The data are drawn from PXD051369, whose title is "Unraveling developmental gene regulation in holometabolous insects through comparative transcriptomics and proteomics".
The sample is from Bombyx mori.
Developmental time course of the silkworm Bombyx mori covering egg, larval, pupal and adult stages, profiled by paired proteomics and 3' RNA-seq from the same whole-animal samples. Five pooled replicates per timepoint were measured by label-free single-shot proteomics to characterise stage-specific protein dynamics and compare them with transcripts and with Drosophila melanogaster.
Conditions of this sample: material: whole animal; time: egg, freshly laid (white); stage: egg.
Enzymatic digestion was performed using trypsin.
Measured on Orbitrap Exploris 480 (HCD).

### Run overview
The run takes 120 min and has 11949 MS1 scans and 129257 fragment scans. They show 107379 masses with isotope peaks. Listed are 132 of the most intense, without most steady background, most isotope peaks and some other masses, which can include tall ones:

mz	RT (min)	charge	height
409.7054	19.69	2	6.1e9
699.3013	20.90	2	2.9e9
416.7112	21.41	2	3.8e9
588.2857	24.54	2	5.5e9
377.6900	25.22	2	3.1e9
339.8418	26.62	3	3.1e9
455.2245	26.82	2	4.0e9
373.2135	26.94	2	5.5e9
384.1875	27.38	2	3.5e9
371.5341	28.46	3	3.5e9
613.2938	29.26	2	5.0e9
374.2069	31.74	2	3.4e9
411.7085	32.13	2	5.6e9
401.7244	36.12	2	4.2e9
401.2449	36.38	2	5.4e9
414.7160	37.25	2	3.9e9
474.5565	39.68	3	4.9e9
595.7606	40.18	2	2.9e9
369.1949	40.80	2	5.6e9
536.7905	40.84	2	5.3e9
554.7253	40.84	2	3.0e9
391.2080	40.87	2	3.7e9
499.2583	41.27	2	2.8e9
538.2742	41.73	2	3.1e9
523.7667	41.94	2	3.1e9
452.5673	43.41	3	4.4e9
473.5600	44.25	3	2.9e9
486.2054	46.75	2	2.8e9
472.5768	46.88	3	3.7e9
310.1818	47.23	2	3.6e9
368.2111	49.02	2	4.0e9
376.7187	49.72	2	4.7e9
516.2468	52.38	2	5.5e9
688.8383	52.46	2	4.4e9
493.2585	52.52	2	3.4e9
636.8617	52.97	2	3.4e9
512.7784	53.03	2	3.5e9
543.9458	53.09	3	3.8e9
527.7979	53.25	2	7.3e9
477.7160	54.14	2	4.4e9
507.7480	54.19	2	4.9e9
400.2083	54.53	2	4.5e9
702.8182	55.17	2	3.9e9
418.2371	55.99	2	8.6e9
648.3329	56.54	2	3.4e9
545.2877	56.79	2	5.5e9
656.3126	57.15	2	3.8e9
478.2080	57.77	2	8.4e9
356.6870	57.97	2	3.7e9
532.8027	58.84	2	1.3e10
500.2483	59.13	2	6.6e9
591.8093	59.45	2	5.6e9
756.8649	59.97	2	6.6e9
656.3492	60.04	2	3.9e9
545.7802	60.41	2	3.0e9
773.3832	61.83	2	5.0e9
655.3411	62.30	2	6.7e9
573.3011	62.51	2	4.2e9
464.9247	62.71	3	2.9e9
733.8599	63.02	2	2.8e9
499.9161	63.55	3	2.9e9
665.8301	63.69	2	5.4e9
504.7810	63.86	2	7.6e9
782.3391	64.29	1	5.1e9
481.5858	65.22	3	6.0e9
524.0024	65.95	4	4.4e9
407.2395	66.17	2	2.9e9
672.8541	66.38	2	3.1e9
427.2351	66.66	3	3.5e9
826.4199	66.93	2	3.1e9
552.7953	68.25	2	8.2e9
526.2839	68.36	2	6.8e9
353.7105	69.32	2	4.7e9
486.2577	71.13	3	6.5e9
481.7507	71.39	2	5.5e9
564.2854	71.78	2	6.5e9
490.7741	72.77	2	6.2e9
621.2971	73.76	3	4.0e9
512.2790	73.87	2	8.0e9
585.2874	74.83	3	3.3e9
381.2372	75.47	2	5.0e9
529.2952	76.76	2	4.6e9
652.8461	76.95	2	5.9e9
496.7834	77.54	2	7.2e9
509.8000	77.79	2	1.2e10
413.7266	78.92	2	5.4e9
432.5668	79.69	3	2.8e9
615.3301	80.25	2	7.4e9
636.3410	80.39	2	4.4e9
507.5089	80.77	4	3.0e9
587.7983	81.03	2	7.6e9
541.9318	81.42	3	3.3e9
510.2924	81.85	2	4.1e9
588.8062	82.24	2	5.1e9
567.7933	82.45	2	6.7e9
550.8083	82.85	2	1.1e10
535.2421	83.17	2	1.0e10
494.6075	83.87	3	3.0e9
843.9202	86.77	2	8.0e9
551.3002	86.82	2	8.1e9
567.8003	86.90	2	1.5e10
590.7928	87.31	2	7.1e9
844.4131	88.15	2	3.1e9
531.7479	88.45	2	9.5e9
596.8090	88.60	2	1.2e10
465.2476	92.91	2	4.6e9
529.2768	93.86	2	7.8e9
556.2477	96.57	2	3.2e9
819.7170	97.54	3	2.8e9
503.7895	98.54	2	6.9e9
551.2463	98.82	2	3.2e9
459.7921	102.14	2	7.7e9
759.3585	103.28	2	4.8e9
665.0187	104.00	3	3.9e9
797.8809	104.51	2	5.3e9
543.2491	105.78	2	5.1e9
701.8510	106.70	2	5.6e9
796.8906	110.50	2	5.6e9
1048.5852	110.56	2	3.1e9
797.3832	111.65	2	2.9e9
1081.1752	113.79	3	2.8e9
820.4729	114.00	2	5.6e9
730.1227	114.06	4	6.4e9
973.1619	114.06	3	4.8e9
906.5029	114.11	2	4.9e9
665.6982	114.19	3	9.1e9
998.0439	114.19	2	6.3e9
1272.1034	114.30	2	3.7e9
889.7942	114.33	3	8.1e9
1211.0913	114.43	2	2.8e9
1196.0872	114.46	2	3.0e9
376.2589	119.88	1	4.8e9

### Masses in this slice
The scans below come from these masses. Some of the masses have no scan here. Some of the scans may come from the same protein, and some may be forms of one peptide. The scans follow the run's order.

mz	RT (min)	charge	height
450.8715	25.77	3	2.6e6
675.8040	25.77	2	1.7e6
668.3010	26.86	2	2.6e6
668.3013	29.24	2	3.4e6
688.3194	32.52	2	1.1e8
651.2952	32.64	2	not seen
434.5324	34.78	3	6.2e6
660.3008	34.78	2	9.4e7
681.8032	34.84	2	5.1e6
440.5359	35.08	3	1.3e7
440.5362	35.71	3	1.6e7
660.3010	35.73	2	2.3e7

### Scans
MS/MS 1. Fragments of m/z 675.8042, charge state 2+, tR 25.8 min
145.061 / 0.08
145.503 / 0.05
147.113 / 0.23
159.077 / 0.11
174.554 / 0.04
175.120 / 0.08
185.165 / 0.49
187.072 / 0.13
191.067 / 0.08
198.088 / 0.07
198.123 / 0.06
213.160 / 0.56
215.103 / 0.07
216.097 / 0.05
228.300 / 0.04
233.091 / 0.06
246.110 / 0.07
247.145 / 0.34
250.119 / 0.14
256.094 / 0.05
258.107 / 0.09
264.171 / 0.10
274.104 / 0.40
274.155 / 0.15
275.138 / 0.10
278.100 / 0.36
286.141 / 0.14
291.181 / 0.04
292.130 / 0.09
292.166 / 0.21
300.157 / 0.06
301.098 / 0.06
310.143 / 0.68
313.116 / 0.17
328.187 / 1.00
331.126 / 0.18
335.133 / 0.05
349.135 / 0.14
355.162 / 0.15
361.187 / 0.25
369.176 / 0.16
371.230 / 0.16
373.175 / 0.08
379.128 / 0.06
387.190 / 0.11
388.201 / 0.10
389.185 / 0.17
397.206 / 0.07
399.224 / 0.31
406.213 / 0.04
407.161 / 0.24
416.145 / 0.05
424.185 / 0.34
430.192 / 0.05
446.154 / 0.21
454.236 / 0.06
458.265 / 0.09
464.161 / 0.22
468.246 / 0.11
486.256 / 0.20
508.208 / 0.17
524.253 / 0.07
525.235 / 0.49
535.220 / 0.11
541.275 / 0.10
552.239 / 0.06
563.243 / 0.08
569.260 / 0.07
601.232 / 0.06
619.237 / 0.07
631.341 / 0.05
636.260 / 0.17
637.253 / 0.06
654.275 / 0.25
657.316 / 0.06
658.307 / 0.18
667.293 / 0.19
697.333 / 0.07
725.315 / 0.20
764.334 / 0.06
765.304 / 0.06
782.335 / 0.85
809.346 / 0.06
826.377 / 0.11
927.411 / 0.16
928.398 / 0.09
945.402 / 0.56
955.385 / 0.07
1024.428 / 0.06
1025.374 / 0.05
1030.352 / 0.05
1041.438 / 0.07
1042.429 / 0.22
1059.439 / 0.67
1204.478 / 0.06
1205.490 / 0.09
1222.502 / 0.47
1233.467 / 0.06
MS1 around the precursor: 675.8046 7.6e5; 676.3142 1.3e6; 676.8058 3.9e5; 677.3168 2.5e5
Candidate sequences:
#1 KYNYGAETNM[Dioxidation]K - fairly high, 90%
From: Egg-specific protein (693022, Q17219)
Assigned peaks:
- y1, 147.11
- y2, 310.14
- y3, 424.19
- y4, 525.24
- y5, 654.28
- y6, 725.32
- y7, 782.34
- y8, 945.40
- y9, 1059.44
- y10, 1222.50
- b2, 292.17
- b3, 406.21
- b6, 697.33
- b7, 826.38
- b8, 927.41
- b10, 1204.48
- y2-H2O, 292.13
- y3-NH3, 407.16
- y4-NH3, 508.21
- y5-H2O, 636.26
- y5-NH3, 637.25
- y7-H2O, 764.33
- y7-NH3, 765.30
- y9-H2O, 1041.44
- y9-NH3, 1042.43
- y10-NH3, 1205.49
- b2-H2O, 274.16
- b2-NH3, 275.14
- b3-H2O, 388.20
- b3-NH3, 389.19
- b4-NH3, 552.24
- b7-NH3, 809.35
- b9-NH3, 1024.43
- a2, 264.17
- parent-NH3 2+, 667.29
- internal TN-H2O, 198.09
- internal TN, 216.10
- internal GAE, 258.11
- internal NYG, 335.13
- internal TNM[Dioxidation], 379.13

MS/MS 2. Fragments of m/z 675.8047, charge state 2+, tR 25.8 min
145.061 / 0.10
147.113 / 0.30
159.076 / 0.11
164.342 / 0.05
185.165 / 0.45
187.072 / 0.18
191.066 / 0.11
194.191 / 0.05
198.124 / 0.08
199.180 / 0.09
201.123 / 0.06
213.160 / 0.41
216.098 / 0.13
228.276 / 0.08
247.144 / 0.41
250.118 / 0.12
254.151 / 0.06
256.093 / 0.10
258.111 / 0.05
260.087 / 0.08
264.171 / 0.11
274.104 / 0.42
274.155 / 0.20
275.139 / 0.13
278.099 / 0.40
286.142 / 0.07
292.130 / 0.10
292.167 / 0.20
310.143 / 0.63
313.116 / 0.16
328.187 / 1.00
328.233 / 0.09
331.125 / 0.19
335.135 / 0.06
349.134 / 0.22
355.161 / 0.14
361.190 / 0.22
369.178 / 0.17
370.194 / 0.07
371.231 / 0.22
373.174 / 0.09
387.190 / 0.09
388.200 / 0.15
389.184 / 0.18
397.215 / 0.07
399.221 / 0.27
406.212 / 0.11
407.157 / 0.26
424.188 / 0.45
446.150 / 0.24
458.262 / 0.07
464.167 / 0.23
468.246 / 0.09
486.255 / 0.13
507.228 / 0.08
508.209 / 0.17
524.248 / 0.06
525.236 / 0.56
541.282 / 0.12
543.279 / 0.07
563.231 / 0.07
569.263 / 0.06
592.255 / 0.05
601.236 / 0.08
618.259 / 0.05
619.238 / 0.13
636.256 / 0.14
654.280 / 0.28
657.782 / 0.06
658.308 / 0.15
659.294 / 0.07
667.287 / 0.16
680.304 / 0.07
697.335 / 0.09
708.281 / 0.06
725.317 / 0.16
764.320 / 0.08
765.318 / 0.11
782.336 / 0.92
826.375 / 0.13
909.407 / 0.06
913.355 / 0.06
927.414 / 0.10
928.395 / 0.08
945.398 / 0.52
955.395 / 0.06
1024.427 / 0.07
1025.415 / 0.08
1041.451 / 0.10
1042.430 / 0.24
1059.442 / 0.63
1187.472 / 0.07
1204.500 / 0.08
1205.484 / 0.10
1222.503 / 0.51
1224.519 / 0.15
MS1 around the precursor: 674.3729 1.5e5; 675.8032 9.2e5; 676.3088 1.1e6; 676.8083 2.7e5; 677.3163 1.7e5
The same precursor as scan 1 and at about the same time. The peaks in common include scan 1's y3, y4, y5, y6, y7, y8, y9 and y10.
Candidate sequences:
#1 KYNYGAETNM[Dioxidation]K - fairly high, 90%
From: Egg-specific protein (693022, Q17219)
Assigned peaks:
- y1, 147.11
- y2, 310.14
- y3, 424.19
- y4, 525.24
- y5, 654.28
- y6, 725.32
- y7, 782.34
- y8, 945.40
- y9, 1059.44
- y10, 1222.50
- b2, 292.17
- b3, 406.21
- b4, 569.26
- b6, 697.34
- b7, 826.38
- b8, 927.41
- b9, 1041.45
- b10, 1204.50
- y3-NH3, 407.16
- y4-H2O, 507.23
- y4-NH3, 508.21
- y5-H2O, 636.26
- y6-NH3, 708.28
- y7-H2O, 764.32
- y7-NH3, 765.32
- y9-NH3, 1042.43
- y10-NH3, 1205.48
- b2-H2O, 274.16
- b2-NH3, 275.14
- b3-H2O, 388.20
- b3-NH3, 389.18
- b6-NH3, 680.30
- b8-H2O, 909.41
- b9-NH3, 1024.43
- b10-NH3, 1187.47
- a2, 264.17
- parent-NH3 2+, 667.29
- internal TN, 216.10
- internal GAE, 258.11
- internal YGA, 292.13
- internal NYG, 335.14

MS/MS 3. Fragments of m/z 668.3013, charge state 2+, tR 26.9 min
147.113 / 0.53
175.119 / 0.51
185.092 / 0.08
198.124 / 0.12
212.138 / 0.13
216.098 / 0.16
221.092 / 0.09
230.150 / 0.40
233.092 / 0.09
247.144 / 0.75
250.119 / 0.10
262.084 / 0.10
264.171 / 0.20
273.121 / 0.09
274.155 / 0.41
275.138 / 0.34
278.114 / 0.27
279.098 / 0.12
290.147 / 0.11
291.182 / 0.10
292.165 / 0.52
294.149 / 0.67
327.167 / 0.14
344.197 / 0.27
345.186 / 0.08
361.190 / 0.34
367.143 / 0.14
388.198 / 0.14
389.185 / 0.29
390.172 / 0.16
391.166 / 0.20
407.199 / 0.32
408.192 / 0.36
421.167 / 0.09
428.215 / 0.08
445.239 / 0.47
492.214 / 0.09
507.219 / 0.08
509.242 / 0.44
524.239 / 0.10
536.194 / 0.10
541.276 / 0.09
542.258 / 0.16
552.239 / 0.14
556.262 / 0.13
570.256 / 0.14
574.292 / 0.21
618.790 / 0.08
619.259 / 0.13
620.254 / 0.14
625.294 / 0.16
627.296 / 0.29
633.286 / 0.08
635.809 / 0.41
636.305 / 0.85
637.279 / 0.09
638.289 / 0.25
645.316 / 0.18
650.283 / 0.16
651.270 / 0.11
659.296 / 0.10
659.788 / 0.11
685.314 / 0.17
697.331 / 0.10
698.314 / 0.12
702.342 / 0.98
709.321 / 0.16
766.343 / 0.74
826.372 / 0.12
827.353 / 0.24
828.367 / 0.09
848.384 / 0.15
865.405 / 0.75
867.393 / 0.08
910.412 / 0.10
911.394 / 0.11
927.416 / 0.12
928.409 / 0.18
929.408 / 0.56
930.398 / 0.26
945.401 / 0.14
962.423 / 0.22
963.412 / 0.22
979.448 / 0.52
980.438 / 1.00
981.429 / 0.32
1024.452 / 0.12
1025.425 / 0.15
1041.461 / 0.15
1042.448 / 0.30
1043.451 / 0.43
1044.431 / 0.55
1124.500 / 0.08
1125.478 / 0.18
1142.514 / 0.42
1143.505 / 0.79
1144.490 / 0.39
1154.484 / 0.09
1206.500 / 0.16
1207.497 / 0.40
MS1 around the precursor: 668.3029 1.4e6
Relative to scan 1, this peptide measures about 15.01 Da lighter. Recurring here: scan 1's b2 and y1. Moved by the same mass: scan 1's y9 to 1044.43, y10 to 1207.50.
Candidate sequences:
#1 KYN[Deamidated]YGAETNM[Oxidation]K - high, 99%
From: Egg-specific protein (693022, Q17219)
Assigned peaks:
- y1, 147.11
- y2, 294.15
- y3, 408.19
- y4, 509.24
- y5, 638.29
- y6, 709.32
- y7, 766.34
- y8, 929.41
- y9, 1044.43
- y10, 1207.50
- b2, 292.17
- b3, 407.20
- b4, 570.26
- b6, 698.31
- b7, 827.35
- b8, 928.41
- b9, 1042.45
- y2-CH4SO, 230.15
- y3-NH3, 391.17
- y4-CH4SO, 445.24
- y4-NH3, 492.21
- y7-CH4SO, 702.34
- y8-CH4SO, 865.41
- y9-CH4SO, 980.44
- y10-CH4SO, 1143.51
- b2-H2O, 274.16
- b2-NH3, 275.14
- b3-H2O, 389.19
- b3-NH3, 390.17
- b4-H2O, 552.24
- b9-H2O, 1024.45
- b9-NH3, 1025.43
- a2, 264.17
- a4, 542.26
- parent-H2O 2+, 659.30
- parent-NH3 2+, 659.79

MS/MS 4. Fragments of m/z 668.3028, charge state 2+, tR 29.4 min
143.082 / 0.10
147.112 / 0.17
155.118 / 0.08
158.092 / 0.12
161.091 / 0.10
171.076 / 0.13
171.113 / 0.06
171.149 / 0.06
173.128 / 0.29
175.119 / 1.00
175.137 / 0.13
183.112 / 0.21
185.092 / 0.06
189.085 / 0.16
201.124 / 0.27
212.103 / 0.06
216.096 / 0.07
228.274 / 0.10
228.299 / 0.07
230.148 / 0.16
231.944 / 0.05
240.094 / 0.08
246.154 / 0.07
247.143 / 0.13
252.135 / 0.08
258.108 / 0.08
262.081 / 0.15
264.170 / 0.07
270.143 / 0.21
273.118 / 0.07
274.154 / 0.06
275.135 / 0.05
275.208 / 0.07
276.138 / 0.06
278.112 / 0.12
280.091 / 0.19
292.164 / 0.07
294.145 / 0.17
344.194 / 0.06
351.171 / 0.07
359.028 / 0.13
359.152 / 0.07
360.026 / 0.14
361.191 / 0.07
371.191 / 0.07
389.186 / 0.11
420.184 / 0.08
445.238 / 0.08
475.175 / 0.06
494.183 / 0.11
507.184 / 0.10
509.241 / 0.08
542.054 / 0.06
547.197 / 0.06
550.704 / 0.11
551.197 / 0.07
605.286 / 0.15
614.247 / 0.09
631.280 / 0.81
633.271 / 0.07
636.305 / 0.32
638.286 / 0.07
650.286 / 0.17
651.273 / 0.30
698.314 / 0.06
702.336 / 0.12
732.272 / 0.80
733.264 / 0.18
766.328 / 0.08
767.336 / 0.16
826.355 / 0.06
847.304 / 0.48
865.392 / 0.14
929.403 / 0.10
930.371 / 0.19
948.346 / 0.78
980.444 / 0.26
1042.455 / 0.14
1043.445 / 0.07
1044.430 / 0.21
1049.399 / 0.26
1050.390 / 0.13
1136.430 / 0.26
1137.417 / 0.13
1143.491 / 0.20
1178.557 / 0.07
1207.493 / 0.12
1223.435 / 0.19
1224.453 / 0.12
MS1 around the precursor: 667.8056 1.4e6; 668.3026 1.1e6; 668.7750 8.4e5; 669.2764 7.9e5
Same precursor as scan 3, but 2 min later. Shared peaks include that scan's y1, y2, y4, y5, y7, y8, y9 and y10.
Candidate sequences:
#1 KYN[Deamidated]YGAETNM[Oxidation]K - medium, 80%
#2 other - very low, 20%
From: Egg-specific protein (693022, Q17219), if the peptide is right
Assigned peaks:
- y1, 147.11
- y2, 294.15
- y4, 509.24
- y5, 638.29
- y7, 766.33
- y8, 929.40
- y9, 1044.43
- y10, 1207.49
- b2, 292.16
- b6, 698.31
- b9, 1042.46
- y2-CH4SO, 230.15
- y2-H2O, 276.14
- y3-CH4SO, 344.19
- y4-CH4SO, 445.24
- y10-CH4SO, 1143.49
- b2-H2O, 274.15
- b2-NH3, 275.14
- b3-H2O, 389.19
- a2, 264.17

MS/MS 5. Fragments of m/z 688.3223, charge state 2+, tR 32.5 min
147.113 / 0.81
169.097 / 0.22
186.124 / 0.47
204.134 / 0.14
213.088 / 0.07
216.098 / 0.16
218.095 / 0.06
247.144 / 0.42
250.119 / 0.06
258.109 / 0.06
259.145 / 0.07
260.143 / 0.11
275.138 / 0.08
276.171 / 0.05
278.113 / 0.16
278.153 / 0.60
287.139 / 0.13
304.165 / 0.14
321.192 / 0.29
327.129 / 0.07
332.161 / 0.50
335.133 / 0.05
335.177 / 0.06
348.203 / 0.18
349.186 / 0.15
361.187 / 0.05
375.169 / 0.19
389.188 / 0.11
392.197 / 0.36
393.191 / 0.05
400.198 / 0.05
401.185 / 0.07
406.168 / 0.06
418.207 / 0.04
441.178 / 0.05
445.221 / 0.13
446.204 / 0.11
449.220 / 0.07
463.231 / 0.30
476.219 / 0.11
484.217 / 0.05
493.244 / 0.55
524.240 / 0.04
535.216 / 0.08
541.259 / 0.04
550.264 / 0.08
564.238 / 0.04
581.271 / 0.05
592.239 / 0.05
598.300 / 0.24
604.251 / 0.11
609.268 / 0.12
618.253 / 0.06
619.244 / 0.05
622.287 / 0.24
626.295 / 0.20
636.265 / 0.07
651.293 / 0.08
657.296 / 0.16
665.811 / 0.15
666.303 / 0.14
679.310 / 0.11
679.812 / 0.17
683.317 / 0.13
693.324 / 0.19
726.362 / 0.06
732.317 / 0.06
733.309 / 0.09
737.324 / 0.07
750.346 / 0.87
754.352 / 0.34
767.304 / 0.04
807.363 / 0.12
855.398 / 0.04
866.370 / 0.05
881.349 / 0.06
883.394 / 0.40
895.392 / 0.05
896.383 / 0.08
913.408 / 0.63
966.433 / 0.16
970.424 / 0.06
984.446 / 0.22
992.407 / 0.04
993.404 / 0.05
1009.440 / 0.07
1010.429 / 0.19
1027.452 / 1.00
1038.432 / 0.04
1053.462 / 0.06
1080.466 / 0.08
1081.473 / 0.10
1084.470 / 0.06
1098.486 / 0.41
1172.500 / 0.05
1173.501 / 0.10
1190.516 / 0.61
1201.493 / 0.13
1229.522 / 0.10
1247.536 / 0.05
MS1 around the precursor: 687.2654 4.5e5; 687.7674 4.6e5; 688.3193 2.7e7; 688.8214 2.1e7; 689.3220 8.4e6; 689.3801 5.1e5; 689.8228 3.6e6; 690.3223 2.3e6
Compared with scan 2, the neutral mass is about 25.04 Da heavier. Recurring here: scan 2's y1. Moved by the same mass: scan 2's b10 to 1229.52, y6 to 750.35 (y7 here).
Candidate sequences:
#1 [Carbamidomethyl]-KYNYGAETNMK - medium, 70%
#2 K[Carbamidomethyl]YNYGAETNMK - very low, 20%
The fragments leave the site open.
From: Egg-specific protein (693022, Q17219)
Assigned peaks under the best match:
- y1, 147.11
- y2, 278.15
- y3, 392.20
- y4, 493.24
- y5, 622.29
- y6, 693.32
- y7, 750.35
- y8, 913.41
- y9, 1027.45
- y10, 1190.52
- b1, 186.12
- b2, 349.19
- b3, 463.23
- b4, 626.30
- b5, 683.32
- b6, 754.35
- b7, 883.39
- b8, 984.45
- b9, 1098.49
- b10, 1229.52
- y2-H2O, 260.14
- y3-NH3, 375.17
- y4-NH3, 476.22
- y8-H2O, 895.39
- y8-NH3, 896.38
- y9-H2O, 1009.44
- y9-NH3, 1010.43
- y10-H2O, 1172.50
- b2-NH3, 332.16
- b3-H2O, 445.22
- b3-NH3, 446.20
- b4-NH3, 609.27
- b6-NH3, 737.32
- b7-NH3, 866.37
- b8-H2O, 966.43
- b9-H2O, 1080.47
- a2, 321.19
- a4, 598.30
- a6, 726.36
- a7, 855.40
- parent-H2O 2+, 679.31
- parent-NH3 2+, 679.81
- internal TN, 216.10
- internal YN-CO, 250.12
- internal GAE, 258.11
- internal YN, 278.11
- internal NYG, 335.13
- internal YNY, 441.18
- b9-H2O 13C, 1081.47

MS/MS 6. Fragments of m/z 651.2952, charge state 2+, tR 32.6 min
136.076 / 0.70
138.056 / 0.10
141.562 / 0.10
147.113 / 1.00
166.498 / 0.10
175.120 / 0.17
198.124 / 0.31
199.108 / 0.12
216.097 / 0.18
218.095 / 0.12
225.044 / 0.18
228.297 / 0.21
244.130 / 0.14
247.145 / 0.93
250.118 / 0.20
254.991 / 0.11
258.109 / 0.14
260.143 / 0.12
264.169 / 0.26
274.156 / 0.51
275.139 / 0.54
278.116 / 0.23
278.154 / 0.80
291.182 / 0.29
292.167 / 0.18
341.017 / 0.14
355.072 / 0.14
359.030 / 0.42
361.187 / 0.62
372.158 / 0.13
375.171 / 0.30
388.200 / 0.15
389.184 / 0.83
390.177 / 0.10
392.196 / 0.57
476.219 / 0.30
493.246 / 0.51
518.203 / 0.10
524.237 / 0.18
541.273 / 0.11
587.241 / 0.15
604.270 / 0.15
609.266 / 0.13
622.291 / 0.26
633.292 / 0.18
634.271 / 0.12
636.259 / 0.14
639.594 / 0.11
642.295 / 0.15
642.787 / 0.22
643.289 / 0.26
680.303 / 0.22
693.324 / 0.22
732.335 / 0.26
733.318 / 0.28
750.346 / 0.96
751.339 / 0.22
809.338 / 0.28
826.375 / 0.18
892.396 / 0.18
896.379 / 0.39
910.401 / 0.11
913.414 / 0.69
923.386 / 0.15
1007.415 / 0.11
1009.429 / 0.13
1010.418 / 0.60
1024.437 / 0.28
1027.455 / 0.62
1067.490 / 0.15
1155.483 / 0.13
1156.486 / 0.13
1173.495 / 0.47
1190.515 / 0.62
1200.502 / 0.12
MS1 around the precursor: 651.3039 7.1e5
Compared with scan 1, the neutral mass is about 49.02 Da lighter. Recurring here: scan 1's b2 and y1. Shifted by that mass: scan 1's b10 to 1155.48, y9 to 1010.42, y10 to 1173.50.
Candidate sequences:
#1 KYN[Ammonia-loss]YGAETNMK - medium, 75%
#2 other - very low, 25%
From: Egg-specific protein (693022, Q17219), if the peptide is right
Assigned peaks:
- y1, 147.11
- y2, 278.15
- y3, 392.20
- y4, 493.25
- y5, 622.29
- y6, 693.32
- y7, 750.35
- y8, 913.41
- y9, 1010.42
- y10, 1173.50
- y10 2+, 587.24
- b2, 292.17
- b3, 389.18
- b5, 609.27
- b6, 680.30
- b7, 809.34
- b8, 910.40
- b9, 1024.44
- b10, 1155.48
- y2-H2O, 260.14
- y3-NH3, 375.17
- y4-NH3, 476.22
- y5-H2O, 604.27
- y7-H2O, 732.34
- y7-NH3, 733.32
- y8-NH3, 896.38
- b2-H2O, 274.16
- b2-NH3, 275.14
- b3-NH3, 372.16
- b8-H2O, 892.40
- b9-NH3, 1007.42
- a2, 264.17
- a3, 361.19
- parent-H2O 2+, 642.30
- parent-NH3 2+, 642.79
- internal TN, 216.10
- internal GAE, 258.11
- imm(Y), 136.08
- parent-NH3 2+ 13C, 643.29
- b10 13C, 1156.49

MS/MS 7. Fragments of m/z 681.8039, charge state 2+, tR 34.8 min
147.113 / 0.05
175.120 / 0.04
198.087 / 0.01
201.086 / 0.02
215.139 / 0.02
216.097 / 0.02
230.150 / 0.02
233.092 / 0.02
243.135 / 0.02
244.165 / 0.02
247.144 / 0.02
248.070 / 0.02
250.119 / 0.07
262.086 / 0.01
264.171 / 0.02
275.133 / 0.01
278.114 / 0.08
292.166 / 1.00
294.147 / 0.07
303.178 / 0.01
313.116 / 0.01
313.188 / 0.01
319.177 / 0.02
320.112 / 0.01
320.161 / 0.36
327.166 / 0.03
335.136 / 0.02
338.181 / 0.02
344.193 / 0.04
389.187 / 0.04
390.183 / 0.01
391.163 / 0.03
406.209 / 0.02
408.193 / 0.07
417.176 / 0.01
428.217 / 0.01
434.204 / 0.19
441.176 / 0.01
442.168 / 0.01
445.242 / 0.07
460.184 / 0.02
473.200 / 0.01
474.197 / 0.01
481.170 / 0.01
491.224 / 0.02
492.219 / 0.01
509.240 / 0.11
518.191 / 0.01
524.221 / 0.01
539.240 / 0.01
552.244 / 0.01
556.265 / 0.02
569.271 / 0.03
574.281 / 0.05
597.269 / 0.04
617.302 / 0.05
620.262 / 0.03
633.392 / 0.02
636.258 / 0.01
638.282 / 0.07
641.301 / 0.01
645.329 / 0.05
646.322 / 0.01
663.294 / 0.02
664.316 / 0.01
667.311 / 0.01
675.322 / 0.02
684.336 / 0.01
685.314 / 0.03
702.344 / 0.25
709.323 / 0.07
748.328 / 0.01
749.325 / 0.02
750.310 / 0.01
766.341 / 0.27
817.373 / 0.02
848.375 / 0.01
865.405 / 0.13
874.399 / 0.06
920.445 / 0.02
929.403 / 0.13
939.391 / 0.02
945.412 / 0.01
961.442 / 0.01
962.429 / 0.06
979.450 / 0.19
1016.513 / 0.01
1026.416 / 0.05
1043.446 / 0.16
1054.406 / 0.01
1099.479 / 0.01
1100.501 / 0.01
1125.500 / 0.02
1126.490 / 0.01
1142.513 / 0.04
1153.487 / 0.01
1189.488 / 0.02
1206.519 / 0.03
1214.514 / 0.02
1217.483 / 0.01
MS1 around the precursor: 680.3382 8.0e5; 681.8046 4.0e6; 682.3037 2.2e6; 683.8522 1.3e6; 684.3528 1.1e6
Compared with scan 3, the neutral mass is about 27.01 Da heavier. Recurring here: scan 3's y1, y2, y3, y4, y5, y6, y7 and y8. Moved by the same mass: scan 3's b3 to 434.20, b4 to 597.27.
Candidate sequences:
#1 K[Formyl]YNYGAETNM[Oxidation]K - fairly high, 90%
From: Egg-specific protein (693022, Q17219)
Assigned peaks:
- y1, 147.11
- y2, 294.15
- y3, 408.19
- y4, 509.24
- y5, 638.28
- y6, 709.32
- y7, 766.34
- y8, 929.40
- y9, 1043.45
- y10, 1206.52
- b2, 320.16
- b3, 434.20
- b4, 597.27
- y2-CH4SO, 230.15
- y3-CH4SO, 344.19
- y3-H2O, 390.18
- y3-NH3, 391.16
- y4-CH4SO, 445.24
- y4-H2O, 491.22
- y4-NH3, 492.22
- y5-CH4SO, 574.28
- y7-CH4SO, 702.34
- y7-H2O, 748.33
- y8-CH4SO, 865.41
- y9-CH4SO, 979.45
- y9-NH3, 1026.42
- y10-CH4SO, 1142.51
- y10-NH3, 1189.49
- b3-NH3, 417.18
- a2, 292.17
- a3, 406.21
- a4, 569.27
- internal TN-H2O, 198.09
- internal AE, 201.09
- internal TN, 216.10
- internal YN-CO, 250.12
- internal NM[Oxidation], 262.09
- internal YN, 278.11
- internal NYG, 335.14
- internal YNY, 441.18

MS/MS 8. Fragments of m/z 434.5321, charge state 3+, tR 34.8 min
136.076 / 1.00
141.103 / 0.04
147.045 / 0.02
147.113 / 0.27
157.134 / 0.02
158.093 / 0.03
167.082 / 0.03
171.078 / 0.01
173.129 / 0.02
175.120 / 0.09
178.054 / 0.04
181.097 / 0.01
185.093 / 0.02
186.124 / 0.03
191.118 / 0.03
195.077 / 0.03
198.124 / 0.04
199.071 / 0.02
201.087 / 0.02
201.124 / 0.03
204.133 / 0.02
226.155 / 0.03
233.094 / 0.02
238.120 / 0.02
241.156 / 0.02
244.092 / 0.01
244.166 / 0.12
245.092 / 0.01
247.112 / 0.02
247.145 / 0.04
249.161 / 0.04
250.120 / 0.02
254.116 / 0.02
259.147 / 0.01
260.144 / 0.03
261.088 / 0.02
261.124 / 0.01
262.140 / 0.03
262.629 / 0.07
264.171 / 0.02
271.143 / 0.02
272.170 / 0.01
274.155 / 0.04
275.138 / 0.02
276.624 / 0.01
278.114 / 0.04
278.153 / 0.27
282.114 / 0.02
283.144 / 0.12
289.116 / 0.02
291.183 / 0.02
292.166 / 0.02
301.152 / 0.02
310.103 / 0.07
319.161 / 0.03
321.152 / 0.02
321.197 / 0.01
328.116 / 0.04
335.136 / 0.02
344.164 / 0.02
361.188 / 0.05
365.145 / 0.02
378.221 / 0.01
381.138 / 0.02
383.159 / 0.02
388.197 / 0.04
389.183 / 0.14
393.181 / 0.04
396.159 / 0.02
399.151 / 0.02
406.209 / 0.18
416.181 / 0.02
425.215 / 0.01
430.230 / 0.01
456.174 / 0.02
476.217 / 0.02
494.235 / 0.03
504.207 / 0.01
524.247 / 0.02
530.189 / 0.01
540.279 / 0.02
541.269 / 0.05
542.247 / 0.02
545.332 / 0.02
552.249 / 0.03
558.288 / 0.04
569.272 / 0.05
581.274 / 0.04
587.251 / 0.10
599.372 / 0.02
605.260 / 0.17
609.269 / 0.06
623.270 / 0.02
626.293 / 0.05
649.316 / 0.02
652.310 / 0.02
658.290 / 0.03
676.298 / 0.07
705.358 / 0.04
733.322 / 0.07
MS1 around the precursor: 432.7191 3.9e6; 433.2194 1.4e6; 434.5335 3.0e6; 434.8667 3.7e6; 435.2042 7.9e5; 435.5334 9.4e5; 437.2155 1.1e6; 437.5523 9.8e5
Against scan 1, this peptide measures about 49.02 Da lighter. The peaks in common include scan 1's b2, b3 and y1. Shifted by that mass: scan 1's y4 to 476.22, y5 to 605.26, y6 to 676.30, y7 to 733.32.
Candidate sequences:
#1 KYNYGAETN[Ammonia-loss]MK - medium, 70%
#2 other - very low, 30%
From: Egg-specific protein (693022, Q17219), if the peptide is right
Assigned peaks:
- y1, 147.11
- y2, 278.15
- y4, 476.22
- y5, 605.26
- y6, 676.30
- y7, 733.32
- y10 2+, 587.25
- b2, 292.17
- b3, 406.21
- b4, 569.27
- b5, 626.29
- y2-H2O, 260.14
- y2-NH3, 261.12
- y6-H2O, 658.29
- b2-H2O, 274.16
- b2-NH3, 275.14
- b3-H2O, 388.20
- b3-NH3, 389.18
- b4-NH3, 552.25
- b4-NH3 2+, 276.62
- b5-NH3, 609.27
- b9-NH3 2+, 504.21
- a2, 264.17
- internal TN[Ammonia-loss]-CO, 171.08
- internal TN[Ammonia-loss], 199.07
- internal AE, 201.09
- internal YN-CO, 250.12
- internal YN, 278.11
- internal ETN[Ammonia-loss]-H2O, 310.10
- internal ETN[Ammonia-loss], 328.12
- internal NYG, 335.14
- internal AETN[Ammonia-loss], 399.15
- imm(Y), 136.08

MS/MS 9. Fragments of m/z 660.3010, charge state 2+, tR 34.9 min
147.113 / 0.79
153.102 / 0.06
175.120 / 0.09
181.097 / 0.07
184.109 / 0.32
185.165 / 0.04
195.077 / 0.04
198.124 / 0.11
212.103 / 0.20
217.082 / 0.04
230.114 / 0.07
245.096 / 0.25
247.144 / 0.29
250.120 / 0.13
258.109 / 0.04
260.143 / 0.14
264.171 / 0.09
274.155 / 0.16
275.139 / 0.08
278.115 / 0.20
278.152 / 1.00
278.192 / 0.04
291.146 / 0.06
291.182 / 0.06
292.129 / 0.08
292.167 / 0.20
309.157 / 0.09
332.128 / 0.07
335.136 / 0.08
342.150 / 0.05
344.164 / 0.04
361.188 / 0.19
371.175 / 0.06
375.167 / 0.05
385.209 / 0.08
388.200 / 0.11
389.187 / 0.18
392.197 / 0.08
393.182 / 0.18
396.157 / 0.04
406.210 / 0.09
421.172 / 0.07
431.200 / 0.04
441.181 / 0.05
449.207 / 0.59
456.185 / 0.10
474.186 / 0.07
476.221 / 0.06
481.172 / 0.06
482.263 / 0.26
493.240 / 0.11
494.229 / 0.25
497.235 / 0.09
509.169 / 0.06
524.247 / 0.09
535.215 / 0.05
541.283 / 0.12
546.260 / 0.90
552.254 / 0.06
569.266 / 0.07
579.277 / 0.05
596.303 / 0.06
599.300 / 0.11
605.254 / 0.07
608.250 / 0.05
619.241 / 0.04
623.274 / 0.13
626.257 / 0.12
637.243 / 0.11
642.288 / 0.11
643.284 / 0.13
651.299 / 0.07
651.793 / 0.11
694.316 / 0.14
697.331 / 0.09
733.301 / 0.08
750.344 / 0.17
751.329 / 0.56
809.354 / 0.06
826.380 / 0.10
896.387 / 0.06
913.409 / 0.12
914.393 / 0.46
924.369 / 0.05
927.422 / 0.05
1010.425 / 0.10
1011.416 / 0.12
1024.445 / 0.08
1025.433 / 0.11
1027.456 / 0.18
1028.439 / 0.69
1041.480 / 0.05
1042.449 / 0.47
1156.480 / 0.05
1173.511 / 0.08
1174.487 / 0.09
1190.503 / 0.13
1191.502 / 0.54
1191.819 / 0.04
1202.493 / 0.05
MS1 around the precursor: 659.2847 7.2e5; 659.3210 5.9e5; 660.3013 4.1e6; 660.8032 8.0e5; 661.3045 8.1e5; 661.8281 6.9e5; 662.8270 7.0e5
Compared with scan 3, the neutral mass is about 16.00 Da lighter. Shared peaks include that scan's b2, b9 and y1. Shifted by that mass: scan 3's y2 to 278.15, y9 to 1028.44, y10 to 1191.50.
Candidate sequences:
#1 KYNYGAETN[Deamidated]MK - high, 99%
From: Egg-specific protein (693022, Q17219)
Assigned peaks:
- y1, 147.11
- y2, 278.15
- y3, 393.18
- y4, 494.23
- y5, 623.27
- y6, 694.32
- y7, 751.33
- y8, 914.39
- y9, 1028.44
- y10, 1191.50
- b2, 292.17
- b3, 406.21
- b6, 697.33
- b7, 826.38
- b8, 927.42
- b9, 1042.45
- y2-H2O, 260.14
- y4-H2O, 476.22
- y8-H2O, 896.39
- y9-H2O, 1010.43
- y9-NH3, 1011.42
- y10-NH3, 1174.49
- b2-H2O, 274.16
- b2-NH3, 275.14
- b3-H2O, 388.20
- b3-NH3, 389.19
- b7-NH3, 809.35
- b9-H2O, 1024.45
- b9-NH3, 1025.43
- a2, 264.17
- parent-H2O 2+, 651.30
- parent-NH3 2+, 651.79
- internal TN[Deamidated], 217.08
- internal YN-CO, 250.12
- internal GAE, 258.11
- internal YN, 278.12
- internal YGA, 292.13
- internal NYG, 335.14
- internal YGAE, 421.17
- internal YNY, 441.18

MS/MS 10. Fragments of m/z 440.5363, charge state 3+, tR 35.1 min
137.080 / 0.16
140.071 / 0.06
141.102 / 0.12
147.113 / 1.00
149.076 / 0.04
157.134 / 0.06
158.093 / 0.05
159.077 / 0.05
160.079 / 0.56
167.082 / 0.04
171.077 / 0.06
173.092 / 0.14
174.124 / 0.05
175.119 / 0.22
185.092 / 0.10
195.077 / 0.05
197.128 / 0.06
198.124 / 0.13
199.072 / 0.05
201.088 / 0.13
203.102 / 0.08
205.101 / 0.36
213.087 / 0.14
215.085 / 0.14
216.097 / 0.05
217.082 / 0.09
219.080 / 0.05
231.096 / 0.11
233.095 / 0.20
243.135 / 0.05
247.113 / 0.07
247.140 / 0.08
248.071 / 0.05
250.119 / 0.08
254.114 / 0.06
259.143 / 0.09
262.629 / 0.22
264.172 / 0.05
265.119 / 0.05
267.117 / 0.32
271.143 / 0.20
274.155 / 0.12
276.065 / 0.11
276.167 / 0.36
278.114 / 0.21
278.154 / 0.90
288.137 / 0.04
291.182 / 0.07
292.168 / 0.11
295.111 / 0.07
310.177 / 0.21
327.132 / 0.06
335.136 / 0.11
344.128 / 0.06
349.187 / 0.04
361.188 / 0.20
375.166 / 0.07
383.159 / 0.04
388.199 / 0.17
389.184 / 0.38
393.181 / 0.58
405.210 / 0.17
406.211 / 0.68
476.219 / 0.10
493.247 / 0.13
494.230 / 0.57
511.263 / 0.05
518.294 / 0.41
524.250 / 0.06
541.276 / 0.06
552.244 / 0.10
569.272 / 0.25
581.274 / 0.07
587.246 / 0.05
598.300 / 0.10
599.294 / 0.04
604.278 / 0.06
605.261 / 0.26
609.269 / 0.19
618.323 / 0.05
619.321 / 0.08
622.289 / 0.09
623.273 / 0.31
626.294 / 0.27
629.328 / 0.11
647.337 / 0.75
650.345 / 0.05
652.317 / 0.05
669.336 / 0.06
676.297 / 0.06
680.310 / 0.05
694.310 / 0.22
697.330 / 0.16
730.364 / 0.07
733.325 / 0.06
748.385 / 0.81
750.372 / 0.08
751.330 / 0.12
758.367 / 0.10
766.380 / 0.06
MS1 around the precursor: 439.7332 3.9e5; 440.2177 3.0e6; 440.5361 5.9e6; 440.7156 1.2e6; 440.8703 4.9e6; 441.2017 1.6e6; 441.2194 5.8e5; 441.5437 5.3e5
The same neutral mass as scan 9, in a different charge state and at about the same time. The peaks in common include that scan's b6, y1, y2, y3, y4, y5, y6 and y7.
Candidate sequences:
#1 KYNYGAETN[Deamidated]MK - high, 99%
From: Egg-specific protein (693022, Q17219)
Assigned peaks:
- y1, 147.11
- y2, 278.15
- y3, 393.18
- y4, 494.23
- y5, 623.27
- y6, 694.31
- y7, 751.33
- b2, 292.17
- b3, 406.21
- b4, 569.27
- b5, 626.29
- b6, 697.33
- b10 2+, 587.25
- y4-H2O, 476.22
- y5-H2O, 605.26
- y6-H2O, 676.30
- y7-H2O, 733.33
- b2-H2O, 274.16
- b3-H2O, 388.20
- b3-NH3, 389.18
- b4-NH3, 552.24
- b5-NH3, 609.27
- b6-NH3, 680.31
- a2, 264.17
- a4, 541.28
- a5, 598.30
- a6, 669.34
- internal AE-CO, 173.09
- internal TN[Deamidated]-H2O, 199.07
- internal AE, 201.09
- internal ET-CO, 203.10
- internal ET-H2O, 213.09
- internal TN[Deamidated], 217.08
- internal ET, 231.10
- internal YN-CO, 250.12
- internal YN, 278.11
- internal NYG, 335.14

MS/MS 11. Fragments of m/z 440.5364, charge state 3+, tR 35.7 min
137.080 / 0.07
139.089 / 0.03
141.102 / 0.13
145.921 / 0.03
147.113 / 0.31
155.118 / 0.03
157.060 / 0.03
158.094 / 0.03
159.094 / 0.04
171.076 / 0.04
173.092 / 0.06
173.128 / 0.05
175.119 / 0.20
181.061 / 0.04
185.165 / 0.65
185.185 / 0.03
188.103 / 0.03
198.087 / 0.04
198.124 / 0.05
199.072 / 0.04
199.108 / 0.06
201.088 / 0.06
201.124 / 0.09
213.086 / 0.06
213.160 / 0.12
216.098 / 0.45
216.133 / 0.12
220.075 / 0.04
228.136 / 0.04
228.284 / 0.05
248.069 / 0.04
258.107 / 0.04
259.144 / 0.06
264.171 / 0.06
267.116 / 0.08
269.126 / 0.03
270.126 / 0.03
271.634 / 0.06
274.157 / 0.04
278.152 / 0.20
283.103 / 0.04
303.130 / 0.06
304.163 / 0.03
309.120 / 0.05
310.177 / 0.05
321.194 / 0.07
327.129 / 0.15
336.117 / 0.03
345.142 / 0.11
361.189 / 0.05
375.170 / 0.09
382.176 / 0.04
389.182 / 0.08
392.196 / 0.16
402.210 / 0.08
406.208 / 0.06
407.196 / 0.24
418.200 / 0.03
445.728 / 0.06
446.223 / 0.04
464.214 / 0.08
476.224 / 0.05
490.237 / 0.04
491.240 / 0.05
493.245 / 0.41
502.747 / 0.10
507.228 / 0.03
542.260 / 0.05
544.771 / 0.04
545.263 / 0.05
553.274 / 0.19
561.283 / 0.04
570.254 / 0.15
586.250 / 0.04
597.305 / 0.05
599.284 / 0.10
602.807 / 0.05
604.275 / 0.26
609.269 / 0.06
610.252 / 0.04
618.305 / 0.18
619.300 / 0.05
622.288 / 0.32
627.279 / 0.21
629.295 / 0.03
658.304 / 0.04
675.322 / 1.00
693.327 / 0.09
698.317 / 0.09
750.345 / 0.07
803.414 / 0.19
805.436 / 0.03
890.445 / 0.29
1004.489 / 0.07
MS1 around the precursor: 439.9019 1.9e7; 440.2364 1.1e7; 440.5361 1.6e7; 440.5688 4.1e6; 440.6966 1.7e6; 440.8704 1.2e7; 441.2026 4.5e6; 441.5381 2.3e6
Compared with scan 3, the neutral mass is about 16.00 Da lighter. The peaks in common include scan 3's b3, b4, b6 and y1. Shifted by that mass: that scan's y2 to 278.15, y3 to 392.20, y4 to 493.25, y5 to 622.29, y6 to 693.33.
Candidate sequences:
#1 KYN[Deamidated]YGAETNMK - fairly high, 95%
From: Egg-specific protein (693022, Q17219)
Assigned peaks:
- y1, 147.11
- y2, 278.15
- y3, 392.20
- y4, 493.25
- y5, 622.29
- y6, 693.33
- y7, 750.35
- b3, 407.20
- b4, 570.25
- b5, 627.28
- b6, 698.32
- y3-NH3, 375.17
- y4-NH3, 476.22
- y5-H2O, 604.28
- y5-NH3 2+, 303.13
- y6-H2O, 675.32
- b2-H2O, 274.16
- b3-H2O, 389.18
- b5-H2O, 609.27
- b5-NH3, 610.25
- a2, 264.17
- a4, 542.26
- a5, 599.28
- internal AE-CO, 173.09
- internal TN-CO, 188.10
- internal TN-H2O, 198.09
- internal AE, 201.09
- internal TN, 216.10
- internal GAE, 258.11
- internal ETN-H2O, 327.13
- internal ETN, 345.14

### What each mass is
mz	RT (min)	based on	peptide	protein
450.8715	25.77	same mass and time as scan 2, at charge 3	KYNYGAETNM[Dioxidation]K	Egg-specific protein (Q17219)
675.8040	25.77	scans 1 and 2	KYNYGAETNM[Dioxidation]K	Egg-specific protein (Q17219)
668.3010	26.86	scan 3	KYN[Deamidated]YGAETNM[Oxidation]K	Egg-specific protein (Q17219)
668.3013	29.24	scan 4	KYN[Deamidated]YGAETNM[Oxidation]K (uncertain)	Egg-specific protein (Q17219), if the peptide is right
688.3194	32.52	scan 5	[Carbamidomethyl]-KYNYGAETNMK (site uncertain)	Egg-specific protein (Q17219)
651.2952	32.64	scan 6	KYN[Ammonia-loss]YGAETNMK (uncertain)	Egg-specific protein (Q17219), if the peptide is right
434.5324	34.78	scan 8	KYNYGAETN[Ammonia-loss]MK (uncertain)	Egg-specific protein (Q17219), if the peptide is right
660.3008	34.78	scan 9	KYNYGAETN[Deamidated]MK	Egg-specific protein (Q17219)
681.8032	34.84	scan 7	K[Formyl]YNYGAETNM[Oxidation]K	Egg-specific protein (Q17219)
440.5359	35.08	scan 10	KYNYGAETN[Deamidated]MK	Egg-specific protein (Q17219)
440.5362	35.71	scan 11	KYN[Deamidated]YGAETNMK	Egg-specific protein (Q17219)
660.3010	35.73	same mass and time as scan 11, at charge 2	KYN[Deamidated]YGAETNMK	Egg-specific protein (Q17219)